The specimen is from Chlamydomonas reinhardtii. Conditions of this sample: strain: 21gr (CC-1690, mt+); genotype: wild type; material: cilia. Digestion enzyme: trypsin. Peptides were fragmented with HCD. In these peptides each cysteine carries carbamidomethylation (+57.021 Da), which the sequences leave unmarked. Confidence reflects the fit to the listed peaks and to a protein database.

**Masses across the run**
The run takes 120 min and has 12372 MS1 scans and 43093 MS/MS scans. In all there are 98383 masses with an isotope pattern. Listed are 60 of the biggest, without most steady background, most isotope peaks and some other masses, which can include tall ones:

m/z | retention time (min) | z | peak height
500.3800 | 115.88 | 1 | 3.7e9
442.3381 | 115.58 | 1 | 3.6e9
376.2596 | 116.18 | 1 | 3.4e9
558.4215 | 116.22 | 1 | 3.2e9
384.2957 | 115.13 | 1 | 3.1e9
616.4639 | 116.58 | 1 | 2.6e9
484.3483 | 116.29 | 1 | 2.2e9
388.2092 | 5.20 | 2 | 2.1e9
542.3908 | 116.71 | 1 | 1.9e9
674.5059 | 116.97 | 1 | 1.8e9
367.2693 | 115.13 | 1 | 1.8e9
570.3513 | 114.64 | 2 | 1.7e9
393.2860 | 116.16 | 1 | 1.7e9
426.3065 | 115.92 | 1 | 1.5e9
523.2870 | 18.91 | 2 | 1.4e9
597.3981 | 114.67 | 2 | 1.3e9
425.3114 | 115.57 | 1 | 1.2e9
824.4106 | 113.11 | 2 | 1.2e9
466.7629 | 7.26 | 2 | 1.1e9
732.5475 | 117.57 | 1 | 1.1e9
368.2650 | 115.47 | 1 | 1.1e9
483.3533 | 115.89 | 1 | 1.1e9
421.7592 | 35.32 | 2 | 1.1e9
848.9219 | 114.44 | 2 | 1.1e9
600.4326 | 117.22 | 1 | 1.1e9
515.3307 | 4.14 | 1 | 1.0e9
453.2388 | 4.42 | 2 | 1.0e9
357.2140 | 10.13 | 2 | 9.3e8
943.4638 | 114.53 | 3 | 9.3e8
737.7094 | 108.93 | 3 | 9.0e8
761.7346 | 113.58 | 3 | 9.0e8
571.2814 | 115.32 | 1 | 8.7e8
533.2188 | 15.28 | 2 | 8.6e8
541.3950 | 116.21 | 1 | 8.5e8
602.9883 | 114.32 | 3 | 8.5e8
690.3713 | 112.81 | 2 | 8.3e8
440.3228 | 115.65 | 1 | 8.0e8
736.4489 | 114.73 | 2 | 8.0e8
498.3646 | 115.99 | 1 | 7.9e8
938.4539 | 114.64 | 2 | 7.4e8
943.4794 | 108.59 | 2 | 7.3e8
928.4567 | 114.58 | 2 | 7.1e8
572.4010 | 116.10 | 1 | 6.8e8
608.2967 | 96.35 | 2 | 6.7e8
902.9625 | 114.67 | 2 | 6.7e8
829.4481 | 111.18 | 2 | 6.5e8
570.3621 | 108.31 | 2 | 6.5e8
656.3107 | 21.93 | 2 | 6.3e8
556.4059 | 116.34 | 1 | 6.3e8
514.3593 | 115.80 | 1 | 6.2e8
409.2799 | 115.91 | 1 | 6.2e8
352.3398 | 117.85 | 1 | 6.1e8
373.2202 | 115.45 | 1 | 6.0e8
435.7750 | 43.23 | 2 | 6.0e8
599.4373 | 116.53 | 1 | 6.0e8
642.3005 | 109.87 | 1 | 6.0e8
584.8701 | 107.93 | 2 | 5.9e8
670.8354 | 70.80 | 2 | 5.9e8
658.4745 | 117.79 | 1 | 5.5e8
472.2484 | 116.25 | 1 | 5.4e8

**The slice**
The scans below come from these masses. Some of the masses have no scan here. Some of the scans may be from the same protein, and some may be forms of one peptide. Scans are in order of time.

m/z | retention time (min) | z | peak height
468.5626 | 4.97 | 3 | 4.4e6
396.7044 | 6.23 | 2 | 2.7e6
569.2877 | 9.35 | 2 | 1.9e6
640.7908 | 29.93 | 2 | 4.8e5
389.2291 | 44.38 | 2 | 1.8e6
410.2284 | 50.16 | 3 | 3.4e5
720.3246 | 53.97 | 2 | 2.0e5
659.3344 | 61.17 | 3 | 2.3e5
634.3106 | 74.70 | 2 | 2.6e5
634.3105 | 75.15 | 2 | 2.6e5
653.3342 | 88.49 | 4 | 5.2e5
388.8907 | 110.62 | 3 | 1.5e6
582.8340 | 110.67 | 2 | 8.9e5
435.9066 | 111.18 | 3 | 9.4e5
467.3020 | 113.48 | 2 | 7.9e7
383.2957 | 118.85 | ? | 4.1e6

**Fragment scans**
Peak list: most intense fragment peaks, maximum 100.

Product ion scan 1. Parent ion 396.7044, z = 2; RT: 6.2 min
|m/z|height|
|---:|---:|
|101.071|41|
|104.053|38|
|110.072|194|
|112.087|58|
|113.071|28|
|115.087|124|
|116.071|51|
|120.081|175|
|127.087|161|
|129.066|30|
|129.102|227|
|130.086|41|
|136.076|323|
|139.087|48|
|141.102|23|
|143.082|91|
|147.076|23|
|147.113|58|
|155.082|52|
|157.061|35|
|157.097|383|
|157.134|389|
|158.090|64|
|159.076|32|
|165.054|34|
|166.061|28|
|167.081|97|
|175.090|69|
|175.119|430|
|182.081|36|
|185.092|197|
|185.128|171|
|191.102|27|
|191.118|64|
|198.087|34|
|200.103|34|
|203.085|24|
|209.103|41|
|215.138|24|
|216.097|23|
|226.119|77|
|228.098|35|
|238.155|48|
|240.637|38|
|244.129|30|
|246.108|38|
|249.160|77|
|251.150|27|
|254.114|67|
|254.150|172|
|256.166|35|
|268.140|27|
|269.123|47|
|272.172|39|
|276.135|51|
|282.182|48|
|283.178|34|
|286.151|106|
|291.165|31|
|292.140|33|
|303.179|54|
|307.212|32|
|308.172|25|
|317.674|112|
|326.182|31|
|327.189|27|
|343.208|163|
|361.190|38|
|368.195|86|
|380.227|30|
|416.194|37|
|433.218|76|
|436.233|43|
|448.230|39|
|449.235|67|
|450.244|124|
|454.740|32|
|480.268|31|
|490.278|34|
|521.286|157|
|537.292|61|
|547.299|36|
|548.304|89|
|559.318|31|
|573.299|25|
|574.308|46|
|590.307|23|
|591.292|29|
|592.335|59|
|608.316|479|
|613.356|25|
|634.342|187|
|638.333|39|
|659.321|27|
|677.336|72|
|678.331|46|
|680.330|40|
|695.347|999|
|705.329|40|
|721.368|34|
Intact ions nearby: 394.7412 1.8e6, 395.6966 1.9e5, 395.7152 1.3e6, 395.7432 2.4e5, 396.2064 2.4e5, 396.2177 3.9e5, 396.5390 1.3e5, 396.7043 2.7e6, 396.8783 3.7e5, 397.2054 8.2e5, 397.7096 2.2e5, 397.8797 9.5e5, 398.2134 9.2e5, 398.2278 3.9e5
Peak assignments: 101.071 -> immonium Q | 112.087 -> immonium R-NH3 | 120.081 -> immonium F | 157.097 -> a2 | 158.090 -> y1-NH3 | 159.076 -> int(SA) | 167.081 -> b2-H2O | 175.119 -> y1 | 185.092 -> b2 | 228.098 -> int(SSA-H2O) | 244.129 -> a3 | 246.108 -> int(SSA) | 254.114 -> b3-H2O | 276.135 -> int(FQ) | 286.151 -> y2-NH3 | 303.179 -> y2 | 433.218 -> y3-NH3 | 450.244 -> y3 | 521.286 -> y4 | 590.307 -> y5-H2O | 591.292 -> y5-NH3 | 608.316 -> y5 | 677.336 -> y6-H2O | 695.347 -> y6
ID: PSSAFQR (firm)
From: Uncharacterized protein (CHLRE_14g631650v5, A0A2K3CYS3)

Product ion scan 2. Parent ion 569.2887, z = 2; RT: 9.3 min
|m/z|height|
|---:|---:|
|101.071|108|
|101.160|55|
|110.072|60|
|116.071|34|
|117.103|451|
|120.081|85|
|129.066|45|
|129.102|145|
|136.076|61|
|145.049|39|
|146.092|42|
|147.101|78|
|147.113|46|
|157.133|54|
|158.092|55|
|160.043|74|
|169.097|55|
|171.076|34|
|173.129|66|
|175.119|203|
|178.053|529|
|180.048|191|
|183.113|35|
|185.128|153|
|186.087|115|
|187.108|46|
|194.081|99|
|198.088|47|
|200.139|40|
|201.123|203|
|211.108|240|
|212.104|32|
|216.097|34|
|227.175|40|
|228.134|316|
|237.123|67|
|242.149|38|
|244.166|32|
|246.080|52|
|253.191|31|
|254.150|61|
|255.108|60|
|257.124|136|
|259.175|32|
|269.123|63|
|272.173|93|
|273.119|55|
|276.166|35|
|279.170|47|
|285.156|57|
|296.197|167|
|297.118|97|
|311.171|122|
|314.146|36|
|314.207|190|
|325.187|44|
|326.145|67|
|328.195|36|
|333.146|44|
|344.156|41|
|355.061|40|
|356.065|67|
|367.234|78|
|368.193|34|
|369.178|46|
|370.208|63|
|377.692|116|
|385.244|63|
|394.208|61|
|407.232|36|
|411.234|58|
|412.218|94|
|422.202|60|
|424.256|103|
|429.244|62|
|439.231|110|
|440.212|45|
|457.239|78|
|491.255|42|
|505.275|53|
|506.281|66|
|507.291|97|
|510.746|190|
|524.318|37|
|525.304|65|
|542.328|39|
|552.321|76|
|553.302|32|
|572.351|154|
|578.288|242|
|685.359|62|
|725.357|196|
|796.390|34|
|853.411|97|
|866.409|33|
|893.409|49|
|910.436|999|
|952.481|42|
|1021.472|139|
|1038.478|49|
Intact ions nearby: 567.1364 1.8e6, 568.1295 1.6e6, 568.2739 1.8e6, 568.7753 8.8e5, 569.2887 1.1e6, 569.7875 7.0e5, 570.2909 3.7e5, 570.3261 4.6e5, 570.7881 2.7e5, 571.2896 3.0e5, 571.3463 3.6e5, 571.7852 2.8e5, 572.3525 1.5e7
Peak assignments: 101.071 -> immonium Q | 120.081 -> immonium F | 158.092 -> y1-NH3 | 175.119 -> y1 | 186.087 -> int(GGA) | 200.139 -> a2 | 211.108 -> b2-NH3 | 228.134 -> b2 | 276.166 -> y2 | 285.156 -> b3 | 314.146 -> int(QGGA) | 491.255 -> y4 | 510.746 -> y10-H2O^2 | 578.288 -> y5 | 725.357 -> y6 | 796.390 -> y7 | 853.411 -> y8 | 893.409 -> y9-NH3 | 910.436 -> y9 | 1021.472 -> y10-NH3 | 1038.478 -> y10
ID: VQGGAFSNTTR (firm)
From: Uncharacterized protein (CHLRE_14g631650v5, A0A2K3CYS3)

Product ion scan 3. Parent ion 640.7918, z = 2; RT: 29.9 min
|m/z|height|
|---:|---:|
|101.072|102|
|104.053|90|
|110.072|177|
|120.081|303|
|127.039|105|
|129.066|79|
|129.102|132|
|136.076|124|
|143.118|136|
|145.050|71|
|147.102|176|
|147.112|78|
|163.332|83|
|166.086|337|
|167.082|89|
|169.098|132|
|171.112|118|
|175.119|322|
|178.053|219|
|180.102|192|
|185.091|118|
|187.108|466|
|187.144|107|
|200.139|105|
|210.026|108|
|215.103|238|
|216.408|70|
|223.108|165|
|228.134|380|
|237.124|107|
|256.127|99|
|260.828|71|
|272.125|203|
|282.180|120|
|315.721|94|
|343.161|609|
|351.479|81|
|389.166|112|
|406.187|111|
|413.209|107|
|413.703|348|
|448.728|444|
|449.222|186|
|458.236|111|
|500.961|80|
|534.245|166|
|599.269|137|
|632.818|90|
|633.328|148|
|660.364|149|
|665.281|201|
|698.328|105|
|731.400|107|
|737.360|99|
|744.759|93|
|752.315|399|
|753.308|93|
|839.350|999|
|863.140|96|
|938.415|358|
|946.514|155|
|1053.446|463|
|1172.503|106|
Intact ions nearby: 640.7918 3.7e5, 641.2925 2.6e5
Peak assignments: 101.072 -> a2 | 104.053 -> immonium M | 129.066 -> b2 | 175.119 -> y1 | 200.139 -> a3 | 228.134 -> b3 | 272.125 -> int(GVD) | 343.161 -> b4 | 389.166 -> int(DVSS) | 406.187 -> y3 | 534.245 -> y4 | 665.281 -> y5 | 752.315 -> y6 | 839.350 -> y7 | 938.415 -> y8 | 1053.446 -> y9
ID: AGVDVSSMQACR (firm)
From: EF-hand domain-containing protein (CHLRE_13g562800v5, A0A2K3CZ36)

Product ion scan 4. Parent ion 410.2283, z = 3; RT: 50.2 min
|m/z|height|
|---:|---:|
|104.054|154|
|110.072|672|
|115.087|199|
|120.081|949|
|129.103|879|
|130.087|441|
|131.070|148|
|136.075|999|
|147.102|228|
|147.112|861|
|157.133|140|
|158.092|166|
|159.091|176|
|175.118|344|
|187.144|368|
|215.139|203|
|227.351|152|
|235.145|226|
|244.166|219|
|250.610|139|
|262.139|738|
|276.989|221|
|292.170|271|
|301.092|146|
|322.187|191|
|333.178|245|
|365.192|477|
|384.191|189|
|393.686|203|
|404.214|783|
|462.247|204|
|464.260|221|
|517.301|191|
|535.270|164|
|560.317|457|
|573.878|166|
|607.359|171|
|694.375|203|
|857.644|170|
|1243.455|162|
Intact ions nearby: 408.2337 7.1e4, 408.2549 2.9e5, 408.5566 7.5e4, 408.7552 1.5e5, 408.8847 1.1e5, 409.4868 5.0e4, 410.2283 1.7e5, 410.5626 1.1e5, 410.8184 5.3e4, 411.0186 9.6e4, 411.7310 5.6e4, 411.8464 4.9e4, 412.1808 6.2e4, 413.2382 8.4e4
Peak assignments: 110.072 -> immonium H | 120.081 -> immonium F | 129.103 -> y1-H2O | 130.087 -> y1-NH3 | 147.112 -> y1 | 187.144 -> int(TL-CO) | 215.139 -> int(TL) | 262.139 -> y2 | 333.178 -> y3 | 365.192 -> b3 | 404.214 -> y4 | 464.260 -> b4 | 517.301 -> y5
ID: LNHVFTLAADK (firm)
From: EF-hand domain-containing protein (CHLRE_13g562800v5, A0A2K3CZ36)

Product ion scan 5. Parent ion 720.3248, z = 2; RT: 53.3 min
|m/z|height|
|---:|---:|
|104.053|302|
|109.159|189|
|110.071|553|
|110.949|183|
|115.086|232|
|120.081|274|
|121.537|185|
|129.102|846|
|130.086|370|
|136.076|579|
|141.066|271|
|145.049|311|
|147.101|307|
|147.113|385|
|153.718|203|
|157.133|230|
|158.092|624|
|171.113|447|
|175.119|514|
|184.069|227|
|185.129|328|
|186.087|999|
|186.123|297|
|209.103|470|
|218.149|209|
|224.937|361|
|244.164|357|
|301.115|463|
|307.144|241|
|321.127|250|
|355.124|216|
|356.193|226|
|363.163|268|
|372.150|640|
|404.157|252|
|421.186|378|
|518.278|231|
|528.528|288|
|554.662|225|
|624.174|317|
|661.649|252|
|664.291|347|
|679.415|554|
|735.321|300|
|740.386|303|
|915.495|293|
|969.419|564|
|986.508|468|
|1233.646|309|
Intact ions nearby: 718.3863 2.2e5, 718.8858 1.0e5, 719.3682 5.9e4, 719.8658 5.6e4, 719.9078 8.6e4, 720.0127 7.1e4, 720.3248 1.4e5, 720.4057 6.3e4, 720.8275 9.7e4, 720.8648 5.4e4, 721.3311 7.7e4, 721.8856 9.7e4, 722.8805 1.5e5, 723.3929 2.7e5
Peak assignments: 129.102 -> y1-H2O | 130.086 -> y1-NH3 | 136.076 -> immonium Y | 147.113 -> y1 | 158.092 -> a2 | 186.087 -> b2 | 301.115 -> b3 | 307.144 -> y2 | 355.124 -> b4-NH3 | 363.163 -> int(YAAG) | 372.150 -> b4 | 404.157 -> y3-NH3 | 421.186 -> y3 | 664.291 -> y5 | 735.321 -> y6 | 969.419 -> y8
ID: NADAVYAAGWNCK (firm)
From: EF-hand domain-containing protein (CHLRE_13g562800v5, A0A2K3CZ36)

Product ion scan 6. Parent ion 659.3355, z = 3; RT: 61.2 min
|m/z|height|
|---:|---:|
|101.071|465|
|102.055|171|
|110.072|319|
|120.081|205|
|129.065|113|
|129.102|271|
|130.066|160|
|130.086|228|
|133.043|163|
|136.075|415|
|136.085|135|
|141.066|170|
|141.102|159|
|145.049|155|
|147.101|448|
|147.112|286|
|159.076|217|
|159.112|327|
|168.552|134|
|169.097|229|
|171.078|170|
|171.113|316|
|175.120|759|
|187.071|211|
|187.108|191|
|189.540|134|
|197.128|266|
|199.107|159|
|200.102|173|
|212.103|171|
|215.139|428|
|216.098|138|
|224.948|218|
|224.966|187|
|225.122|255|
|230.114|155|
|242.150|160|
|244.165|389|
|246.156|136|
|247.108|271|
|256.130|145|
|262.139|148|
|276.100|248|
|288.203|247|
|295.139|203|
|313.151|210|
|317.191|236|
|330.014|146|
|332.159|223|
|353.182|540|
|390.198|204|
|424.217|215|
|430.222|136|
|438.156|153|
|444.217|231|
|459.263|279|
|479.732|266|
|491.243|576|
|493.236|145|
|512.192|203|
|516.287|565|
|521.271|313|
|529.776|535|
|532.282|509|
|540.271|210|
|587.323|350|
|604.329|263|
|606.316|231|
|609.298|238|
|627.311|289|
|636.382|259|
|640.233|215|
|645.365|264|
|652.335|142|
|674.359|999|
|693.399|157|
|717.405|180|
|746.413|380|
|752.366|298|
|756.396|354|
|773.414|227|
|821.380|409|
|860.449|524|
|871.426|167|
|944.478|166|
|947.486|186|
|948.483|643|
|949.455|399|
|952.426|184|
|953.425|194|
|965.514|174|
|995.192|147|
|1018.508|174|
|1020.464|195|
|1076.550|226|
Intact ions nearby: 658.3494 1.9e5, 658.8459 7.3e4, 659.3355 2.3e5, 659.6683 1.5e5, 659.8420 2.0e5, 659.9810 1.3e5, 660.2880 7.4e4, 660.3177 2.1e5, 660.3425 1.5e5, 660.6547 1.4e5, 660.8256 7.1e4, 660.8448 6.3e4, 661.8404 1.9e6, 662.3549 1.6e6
Peak assignments: 136.075 -> immonium Y | 141.102 -> a2 | 169.097 -> b2 | 175.120 -> y1 | 200.102 -> int(AGA) | 212.103 -> int(ASA-H2O) | 216.098 -> int(SAG) | 230.114 -> int(ASA) | 246.156 -> y2 | 256.130 -> b3 | 317.191 -> y3 | 332.159 -> int(PYA) | 459.263 -> y5 | 516.287 -> y6 | 540.271 -> b7 | 587.323 -> y7 | 609.298 -> b8-H2O | 627.311 -> b8 | 674.359 -> y8 | 756.396 -> y9-NH3 | 773.414 -> y9 | 860.449 -> y10 | 947.486 -> y11 | 1018.508 -> y12
ID: PASAAAASPYAASSVSAGAAAAR (firm)
From: Uncharacterized protein (CHLRE_14g631650v5, A0A2K3CYS3)

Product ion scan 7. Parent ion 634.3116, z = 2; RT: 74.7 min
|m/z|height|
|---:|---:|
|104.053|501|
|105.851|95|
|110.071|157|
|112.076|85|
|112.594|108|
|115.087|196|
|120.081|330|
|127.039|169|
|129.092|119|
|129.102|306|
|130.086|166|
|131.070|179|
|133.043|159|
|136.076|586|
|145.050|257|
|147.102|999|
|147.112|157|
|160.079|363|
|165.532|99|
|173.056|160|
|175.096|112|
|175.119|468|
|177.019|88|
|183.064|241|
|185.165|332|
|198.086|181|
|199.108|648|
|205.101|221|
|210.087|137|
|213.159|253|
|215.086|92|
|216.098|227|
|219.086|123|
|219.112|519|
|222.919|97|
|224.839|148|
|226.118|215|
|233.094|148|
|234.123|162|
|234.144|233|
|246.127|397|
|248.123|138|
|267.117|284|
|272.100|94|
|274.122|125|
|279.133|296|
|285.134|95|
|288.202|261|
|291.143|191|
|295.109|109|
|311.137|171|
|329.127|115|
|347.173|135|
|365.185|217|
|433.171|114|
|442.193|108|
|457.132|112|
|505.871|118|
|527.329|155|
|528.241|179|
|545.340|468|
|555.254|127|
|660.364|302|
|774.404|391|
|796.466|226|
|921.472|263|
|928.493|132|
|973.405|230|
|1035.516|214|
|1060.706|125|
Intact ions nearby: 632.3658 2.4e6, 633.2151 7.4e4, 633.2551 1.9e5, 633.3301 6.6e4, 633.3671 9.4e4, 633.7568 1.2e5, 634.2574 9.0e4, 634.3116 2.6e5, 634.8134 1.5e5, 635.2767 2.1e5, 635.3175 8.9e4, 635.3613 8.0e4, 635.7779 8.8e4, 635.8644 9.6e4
Peak assignments: 104.053 -> immonium M | 120.081 -> immonium F | 175.119 -> y1 | 205.101 -> a2 | 215.086 -> b2-H2O | 233.094 -> b2 | 288.202 -> y2 | 329.127 -> b3-H2O | 527.329 -> y5-H2O | 545.340 -> y5 | 660.364 -> y6 | 774.404 -> y7 | 921.472 -> y8 | 1035.516 -> y9
ID: MTNFNN[Deamidated]GSLLR (firm)
From: EF-hand domain-containing protein (CHLRE_13g562800v5, A0A2K3CZ36)

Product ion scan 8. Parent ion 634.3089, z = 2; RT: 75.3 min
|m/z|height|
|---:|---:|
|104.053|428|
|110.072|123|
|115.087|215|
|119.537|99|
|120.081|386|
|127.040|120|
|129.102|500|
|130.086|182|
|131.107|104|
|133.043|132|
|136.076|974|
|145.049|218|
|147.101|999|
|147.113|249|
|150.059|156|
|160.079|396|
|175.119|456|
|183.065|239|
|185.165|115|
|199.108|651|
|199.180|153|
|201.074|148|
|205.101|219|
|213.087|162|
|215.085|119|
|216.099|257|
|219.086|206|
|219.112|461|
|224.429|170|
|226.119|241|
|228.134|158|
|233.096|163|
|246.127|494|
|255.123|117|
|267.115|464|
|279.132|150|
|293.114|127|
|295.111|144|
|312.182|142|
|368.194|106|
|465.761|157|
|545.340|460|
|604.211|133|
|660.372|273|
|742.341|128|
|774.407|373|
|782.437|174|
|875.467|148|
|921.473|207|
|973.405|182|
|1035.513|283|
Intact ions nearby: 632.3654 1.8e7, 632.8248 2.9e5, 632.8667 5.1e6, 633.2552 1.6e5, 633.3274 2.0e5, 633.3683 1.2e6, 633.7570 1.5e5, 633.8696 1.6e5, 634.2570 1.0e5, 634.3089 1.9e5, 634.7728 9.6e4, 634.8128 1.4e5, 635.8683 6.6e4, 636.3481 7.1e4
The same precursor as scan 7. Recurring here: scan 7's b2, y1, y5, y6, y7, y8 and y9.
Peak assignments: 104.053 -> immonium M | 120.081 -> immonium F | 175.119 -> y1 | 205.101 -> a2 | 215.085 -> b2-H2O | 233.096 -> b2 | 545.340 -> y5 | 660.372 -> y6 | 774.407 -> y7 | 921.473 -> y8 | 1035.513 -> y9
ID: MTNFNN[Deamidated]GSLLR (firm)
From: EF-hand domain-containing protein (CHLRE_13g562800v5, A0A2K3CZ36)

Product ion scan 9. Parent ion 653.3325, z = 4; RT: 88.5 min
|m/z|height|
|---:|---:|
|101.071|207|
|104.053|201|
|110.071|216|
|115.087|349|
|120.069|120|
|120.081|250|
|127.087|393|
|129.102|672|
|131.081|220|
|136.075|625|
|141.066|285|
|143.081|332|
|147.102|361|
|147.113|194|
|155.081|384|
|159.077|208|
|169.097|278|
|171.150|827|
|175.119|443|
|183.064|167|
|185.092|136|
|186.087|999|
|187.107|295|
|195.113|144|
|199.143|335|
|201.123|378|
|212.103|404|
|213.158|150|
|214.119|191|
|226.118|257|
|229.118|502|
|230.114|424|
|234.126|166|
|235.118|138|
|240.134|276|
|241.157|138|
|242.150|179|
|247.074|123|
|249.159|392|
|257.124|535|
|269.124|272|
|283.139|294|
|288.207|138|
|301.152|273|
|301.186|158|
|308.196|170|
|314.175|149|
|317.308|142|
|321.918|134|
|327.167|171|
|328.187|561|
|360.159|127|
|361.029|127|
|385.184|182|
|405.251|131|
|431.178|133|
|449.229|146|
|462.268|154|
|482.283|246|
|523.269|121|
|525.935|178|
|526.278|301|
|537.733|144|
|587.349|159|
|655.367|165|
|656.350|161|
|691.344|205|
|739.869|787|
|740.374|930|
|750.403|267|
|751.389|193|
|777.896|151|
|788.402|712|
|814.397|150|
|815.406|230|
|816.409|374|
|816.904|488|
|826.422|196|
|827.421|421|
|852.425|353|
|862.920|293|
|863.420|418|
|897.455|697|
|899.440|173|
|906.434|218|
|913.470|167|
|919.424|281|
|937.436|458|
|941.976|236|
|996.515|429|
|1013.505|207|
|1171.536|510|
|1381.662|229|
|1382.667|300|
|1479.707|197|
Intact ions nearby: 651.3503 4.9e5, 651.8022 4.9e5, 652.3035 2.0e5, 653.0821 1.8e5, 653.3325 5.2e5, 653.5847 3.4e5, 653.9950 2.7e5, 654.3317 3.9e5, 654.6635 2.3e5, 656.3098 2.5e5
Peak assignments: 110.071 -> immonium H | 175.119 -> y1 | 201.123 -> a2 | 229.118 -> b2 | 288.207 -> y2 | 328.187 -> b3 | 449.229 -> y9^2 | 482.283 -> y4 | 656.350 -> b7 | 751.389 -> y7-H2O | 814.397 -> y15^2 | 826.422 -> y8 | 827.421 -> y8+i | 862.920 -> y16^2 | 863.420 -> y16^2+i | 897.455 -> y9 | 906.434 -> y17^2 | 941.976 -> y18^2 | 996.515 -> y10
ID: LDVVSAAAASPEHDHLVAGDTAGHLR as its M+1 isotope (firm)
From: EF-hand domain-containing protein (CHLRE_13g562800v5, A0A2K3CZ36)

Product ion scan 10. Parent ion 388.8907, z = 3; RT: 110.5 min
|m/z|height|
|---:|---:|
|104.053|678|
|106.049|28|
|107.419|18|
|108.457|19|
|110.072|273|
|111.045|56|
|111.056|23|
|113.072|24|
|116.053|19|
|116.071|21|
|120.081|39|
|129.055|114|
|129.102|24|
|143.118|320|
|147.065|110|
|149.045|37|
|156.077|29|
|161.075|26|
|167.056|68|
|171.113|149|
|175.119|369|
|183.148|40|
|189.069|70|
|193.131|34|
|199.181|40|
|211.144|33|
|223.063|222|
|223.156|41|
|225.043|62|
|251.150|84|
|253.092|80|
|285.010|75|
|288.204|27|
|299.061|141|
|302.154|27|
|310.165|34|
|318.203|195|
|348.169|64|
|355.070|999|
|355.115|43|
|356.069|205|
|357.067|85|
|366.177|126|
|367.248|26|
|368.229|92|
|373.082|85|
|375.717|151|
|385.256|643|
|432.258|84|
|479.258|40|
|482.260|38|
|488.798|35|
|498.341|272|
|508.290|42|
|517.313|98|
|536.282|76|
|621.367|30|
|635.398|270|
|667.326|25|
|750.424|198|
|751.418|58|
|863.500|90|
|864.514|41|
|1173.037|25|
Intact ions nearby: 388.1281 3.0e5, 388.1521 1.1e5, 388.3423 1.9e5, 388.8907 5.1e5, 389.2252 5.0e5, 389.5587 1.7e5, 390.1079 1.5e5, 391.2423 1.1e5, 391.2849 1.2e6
Peak assignments: 104.053 -> immonium M | 110.072 -> immonium H | 143.118 -> int(GL-CO) | 161.075 -> a2 | 171.113 -> int(GL) | 175.119 -> y1 | 183.148 -> int(LP-CO) | 189.069 -> b2 | 193.131 -> y3^2 | 211.144 -> int(LP) | 223.156 -> int(HL-CO) | 251.150 -> int(HL) | 253.092 -> int(DH) | 288.204 -> y2 | 302.154 -> b3 | 318.203 -> y5^2 | 366.177 -> int(LDH) | 367.248 -> y3-H2O | 368.229 -> y3-NH3 | 375.717 -> y6^2 | 385.256 -> y3 | 432.258 -> y7^2 | 479.258 -> int(LLDH) | 488.798 -> y8^2 | 498.341 -> y4 | 517.313 -> y9^2 | 635.398 -> y5 | 667.326 -> b6 | 750.424 -> y6
ID: MGLLDHLPLR (firm)
From: Uncharacterized protein (CHLRE_02g142066v5, A0A2K3E4C8)

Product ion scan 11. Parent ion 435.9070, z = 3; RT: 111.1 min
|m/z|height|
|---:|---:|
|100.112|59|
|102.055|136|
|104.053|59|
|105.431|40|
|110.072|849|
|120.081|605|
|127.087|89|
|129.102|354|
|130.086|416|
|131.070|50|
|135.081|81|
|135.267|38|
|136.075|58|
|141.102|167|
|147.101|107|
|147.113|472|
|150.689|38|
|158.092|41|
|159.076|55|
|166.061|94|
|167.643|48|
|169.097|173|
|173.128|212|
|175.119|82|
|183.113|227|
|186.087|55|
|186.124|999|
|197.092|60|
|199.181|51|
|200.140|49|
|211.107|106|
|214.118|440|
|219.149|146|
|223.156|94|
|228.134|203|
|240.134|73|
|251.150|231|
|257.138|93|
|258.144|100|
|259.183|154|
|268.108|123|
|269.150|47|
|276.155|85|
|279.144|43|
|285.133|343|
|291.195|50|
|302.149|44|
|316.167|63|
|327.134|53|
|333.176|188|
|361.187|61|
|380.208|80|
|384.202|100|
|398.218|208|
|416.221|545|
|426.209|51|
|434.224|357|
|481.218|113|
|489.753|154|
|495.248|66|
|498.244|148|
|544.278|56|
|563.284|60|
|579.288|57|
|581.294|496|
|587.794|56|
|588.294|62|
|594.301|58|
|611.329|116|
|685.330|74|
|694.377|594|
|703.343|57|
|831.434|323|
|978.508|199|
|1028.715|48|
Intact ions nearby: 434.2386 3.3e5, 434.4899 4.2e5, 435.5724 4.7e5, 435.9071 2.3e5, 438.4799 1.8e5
Peak assignments: 102.055 -> immonium E | 110.072 -> immonium H | 120.081 -> immonium F | 129.102 -> y1-H2O | 130.086 -> y1-NH3 | 147.113 -> y1 | 159.076 -> int(TG) | 186.124 -> int(NV-CO) | 200.140 -> a2 | 211.107 -> b2-NH3 | 214.118 -> int(NV) | 223.156 -> int(HL-CO) | 228.134 -> b2 | 251.150 -> int(HL) | 257.138 -> int(FH-CO) | 258.144 -> y2-H2O | 276.155 -> y2 | 285.133 -> int(FH) | 333.176 -> y3 | 361.187 -> int(NVF) | 384.202 -> int(VFH) | 398.218 -> int(FHL) | 416.221 -> y7^2 | 434.224 -> y4 | 489.753 -> y8^2 | 498.244 -> int(NVFH) | 563.284 -> y5-H2O | 581.294 -> y5 | 587.794 -> y10-NH3^2 | 588.294 -> y10-NH3^2+i | 594.301 -> b5-NH3 | 611.329 -> b5 | 694.377 -> y6 | 831.434 -> y7 | 978.508 -> y8
ID: INVFHLFTGEK as its M+1 isotope (firm)
From: EF-hand domain-containing protein (CHLRE_13g562800v5, A0A2K3CZ36)

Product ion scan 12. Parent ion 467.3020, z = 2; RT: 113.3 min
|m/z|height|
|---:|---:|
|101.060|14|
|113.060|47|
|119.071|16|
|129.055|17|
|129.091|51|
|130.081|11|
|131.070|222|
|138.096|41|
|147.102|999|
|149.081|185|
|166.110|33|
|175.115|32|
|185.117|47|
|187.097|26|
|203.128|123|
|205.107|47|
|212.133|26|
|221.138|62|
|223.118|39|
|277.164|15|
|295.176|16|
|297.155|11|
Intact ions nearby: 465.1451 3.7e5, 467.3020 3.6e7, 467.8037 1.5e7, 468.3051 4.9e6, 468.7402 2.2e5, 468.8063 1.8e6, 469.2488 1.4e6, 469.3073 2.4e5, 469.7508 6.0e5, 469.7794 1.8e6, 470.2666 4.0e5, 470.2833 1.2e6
Peak assignments: nothing assigned
ID: unknown

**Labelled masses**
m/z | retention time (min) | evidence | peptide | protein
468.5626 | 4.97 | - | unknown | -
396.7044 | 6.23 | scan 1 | PSSAFQR | Uncharacterized protein (A0A2K3CYS3)
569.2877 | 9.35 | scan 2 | VQGGAFSNTTR | Uncharacterized protein (A0A2K3CYS3)
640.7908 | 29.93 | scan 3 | AGVDVSSMQACR | EF-hand domain-containing protein (A0A2K3CZ36)
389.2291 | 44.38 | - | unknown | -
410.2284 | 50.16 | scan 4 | LNHVFTLAADK | EF-hand domain-containing protein (A0A2K3CZ36)
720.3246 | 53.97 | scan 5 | NADAVYAAGWNCK | EF-hand domain-containing protein (A0A2K3CZ36)
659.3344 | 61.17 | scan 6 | PASAAAASPYAASSVSAGAAAAR | Uncharacterized protein (A0A2K3CYS3)
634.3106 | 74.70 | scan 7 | MTNFNN[Deamidated]GSLLR | EF-hand domain-containing protein (A0A2K3CZ36)
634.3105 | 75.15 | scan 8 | MTNFNN[Deamidated]GSLLR | EF-hand domain-containing protein (A0A2K3CZ36)
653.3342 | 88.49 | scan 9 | LDVVSAAAASPEHDHLVAGDTAGHLR as its M+1 isotope | EF-hand domain-containing protein (A0A2K3CZ36)
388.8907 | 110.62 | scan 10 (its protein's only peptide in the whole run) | MGLLDHLPLR | Uncharacterized protein (A0A2K3E4C8) (rests on one peptide)
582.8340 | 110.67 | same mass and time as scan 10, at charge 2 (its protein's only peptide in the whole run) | MGLLDHLPLR | Uncharacterized protein (A0A2K3E4C8) (rests on one peptide)
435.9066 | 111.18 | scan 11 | INVFHLFTGEK as its M+1 isotope | EF-hand domain-containing protein (A0A2K3CZ36)
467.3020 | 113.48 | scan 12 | unknown | -
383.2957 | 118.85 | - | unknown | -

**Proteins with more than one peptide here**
- Scans 1, 2 and 6: 3 peptides of Uncharacterized protein (CHLRE_14g631650v5, A0A2K3CYS3). These scans cover residues 126-148, 433-439 and 612-622 of its 693 residues.
- Scans 3, 4, 5, 7, 8, 9 and 11: 6 peptides of EF-hand domain-containing protein (CHLRE_13g562800v5, A0A2K3CZ36). These scans cover residues 354-364, 498-508, 531-543, 591-601, 733-758 and 764-775 of its 999 residues.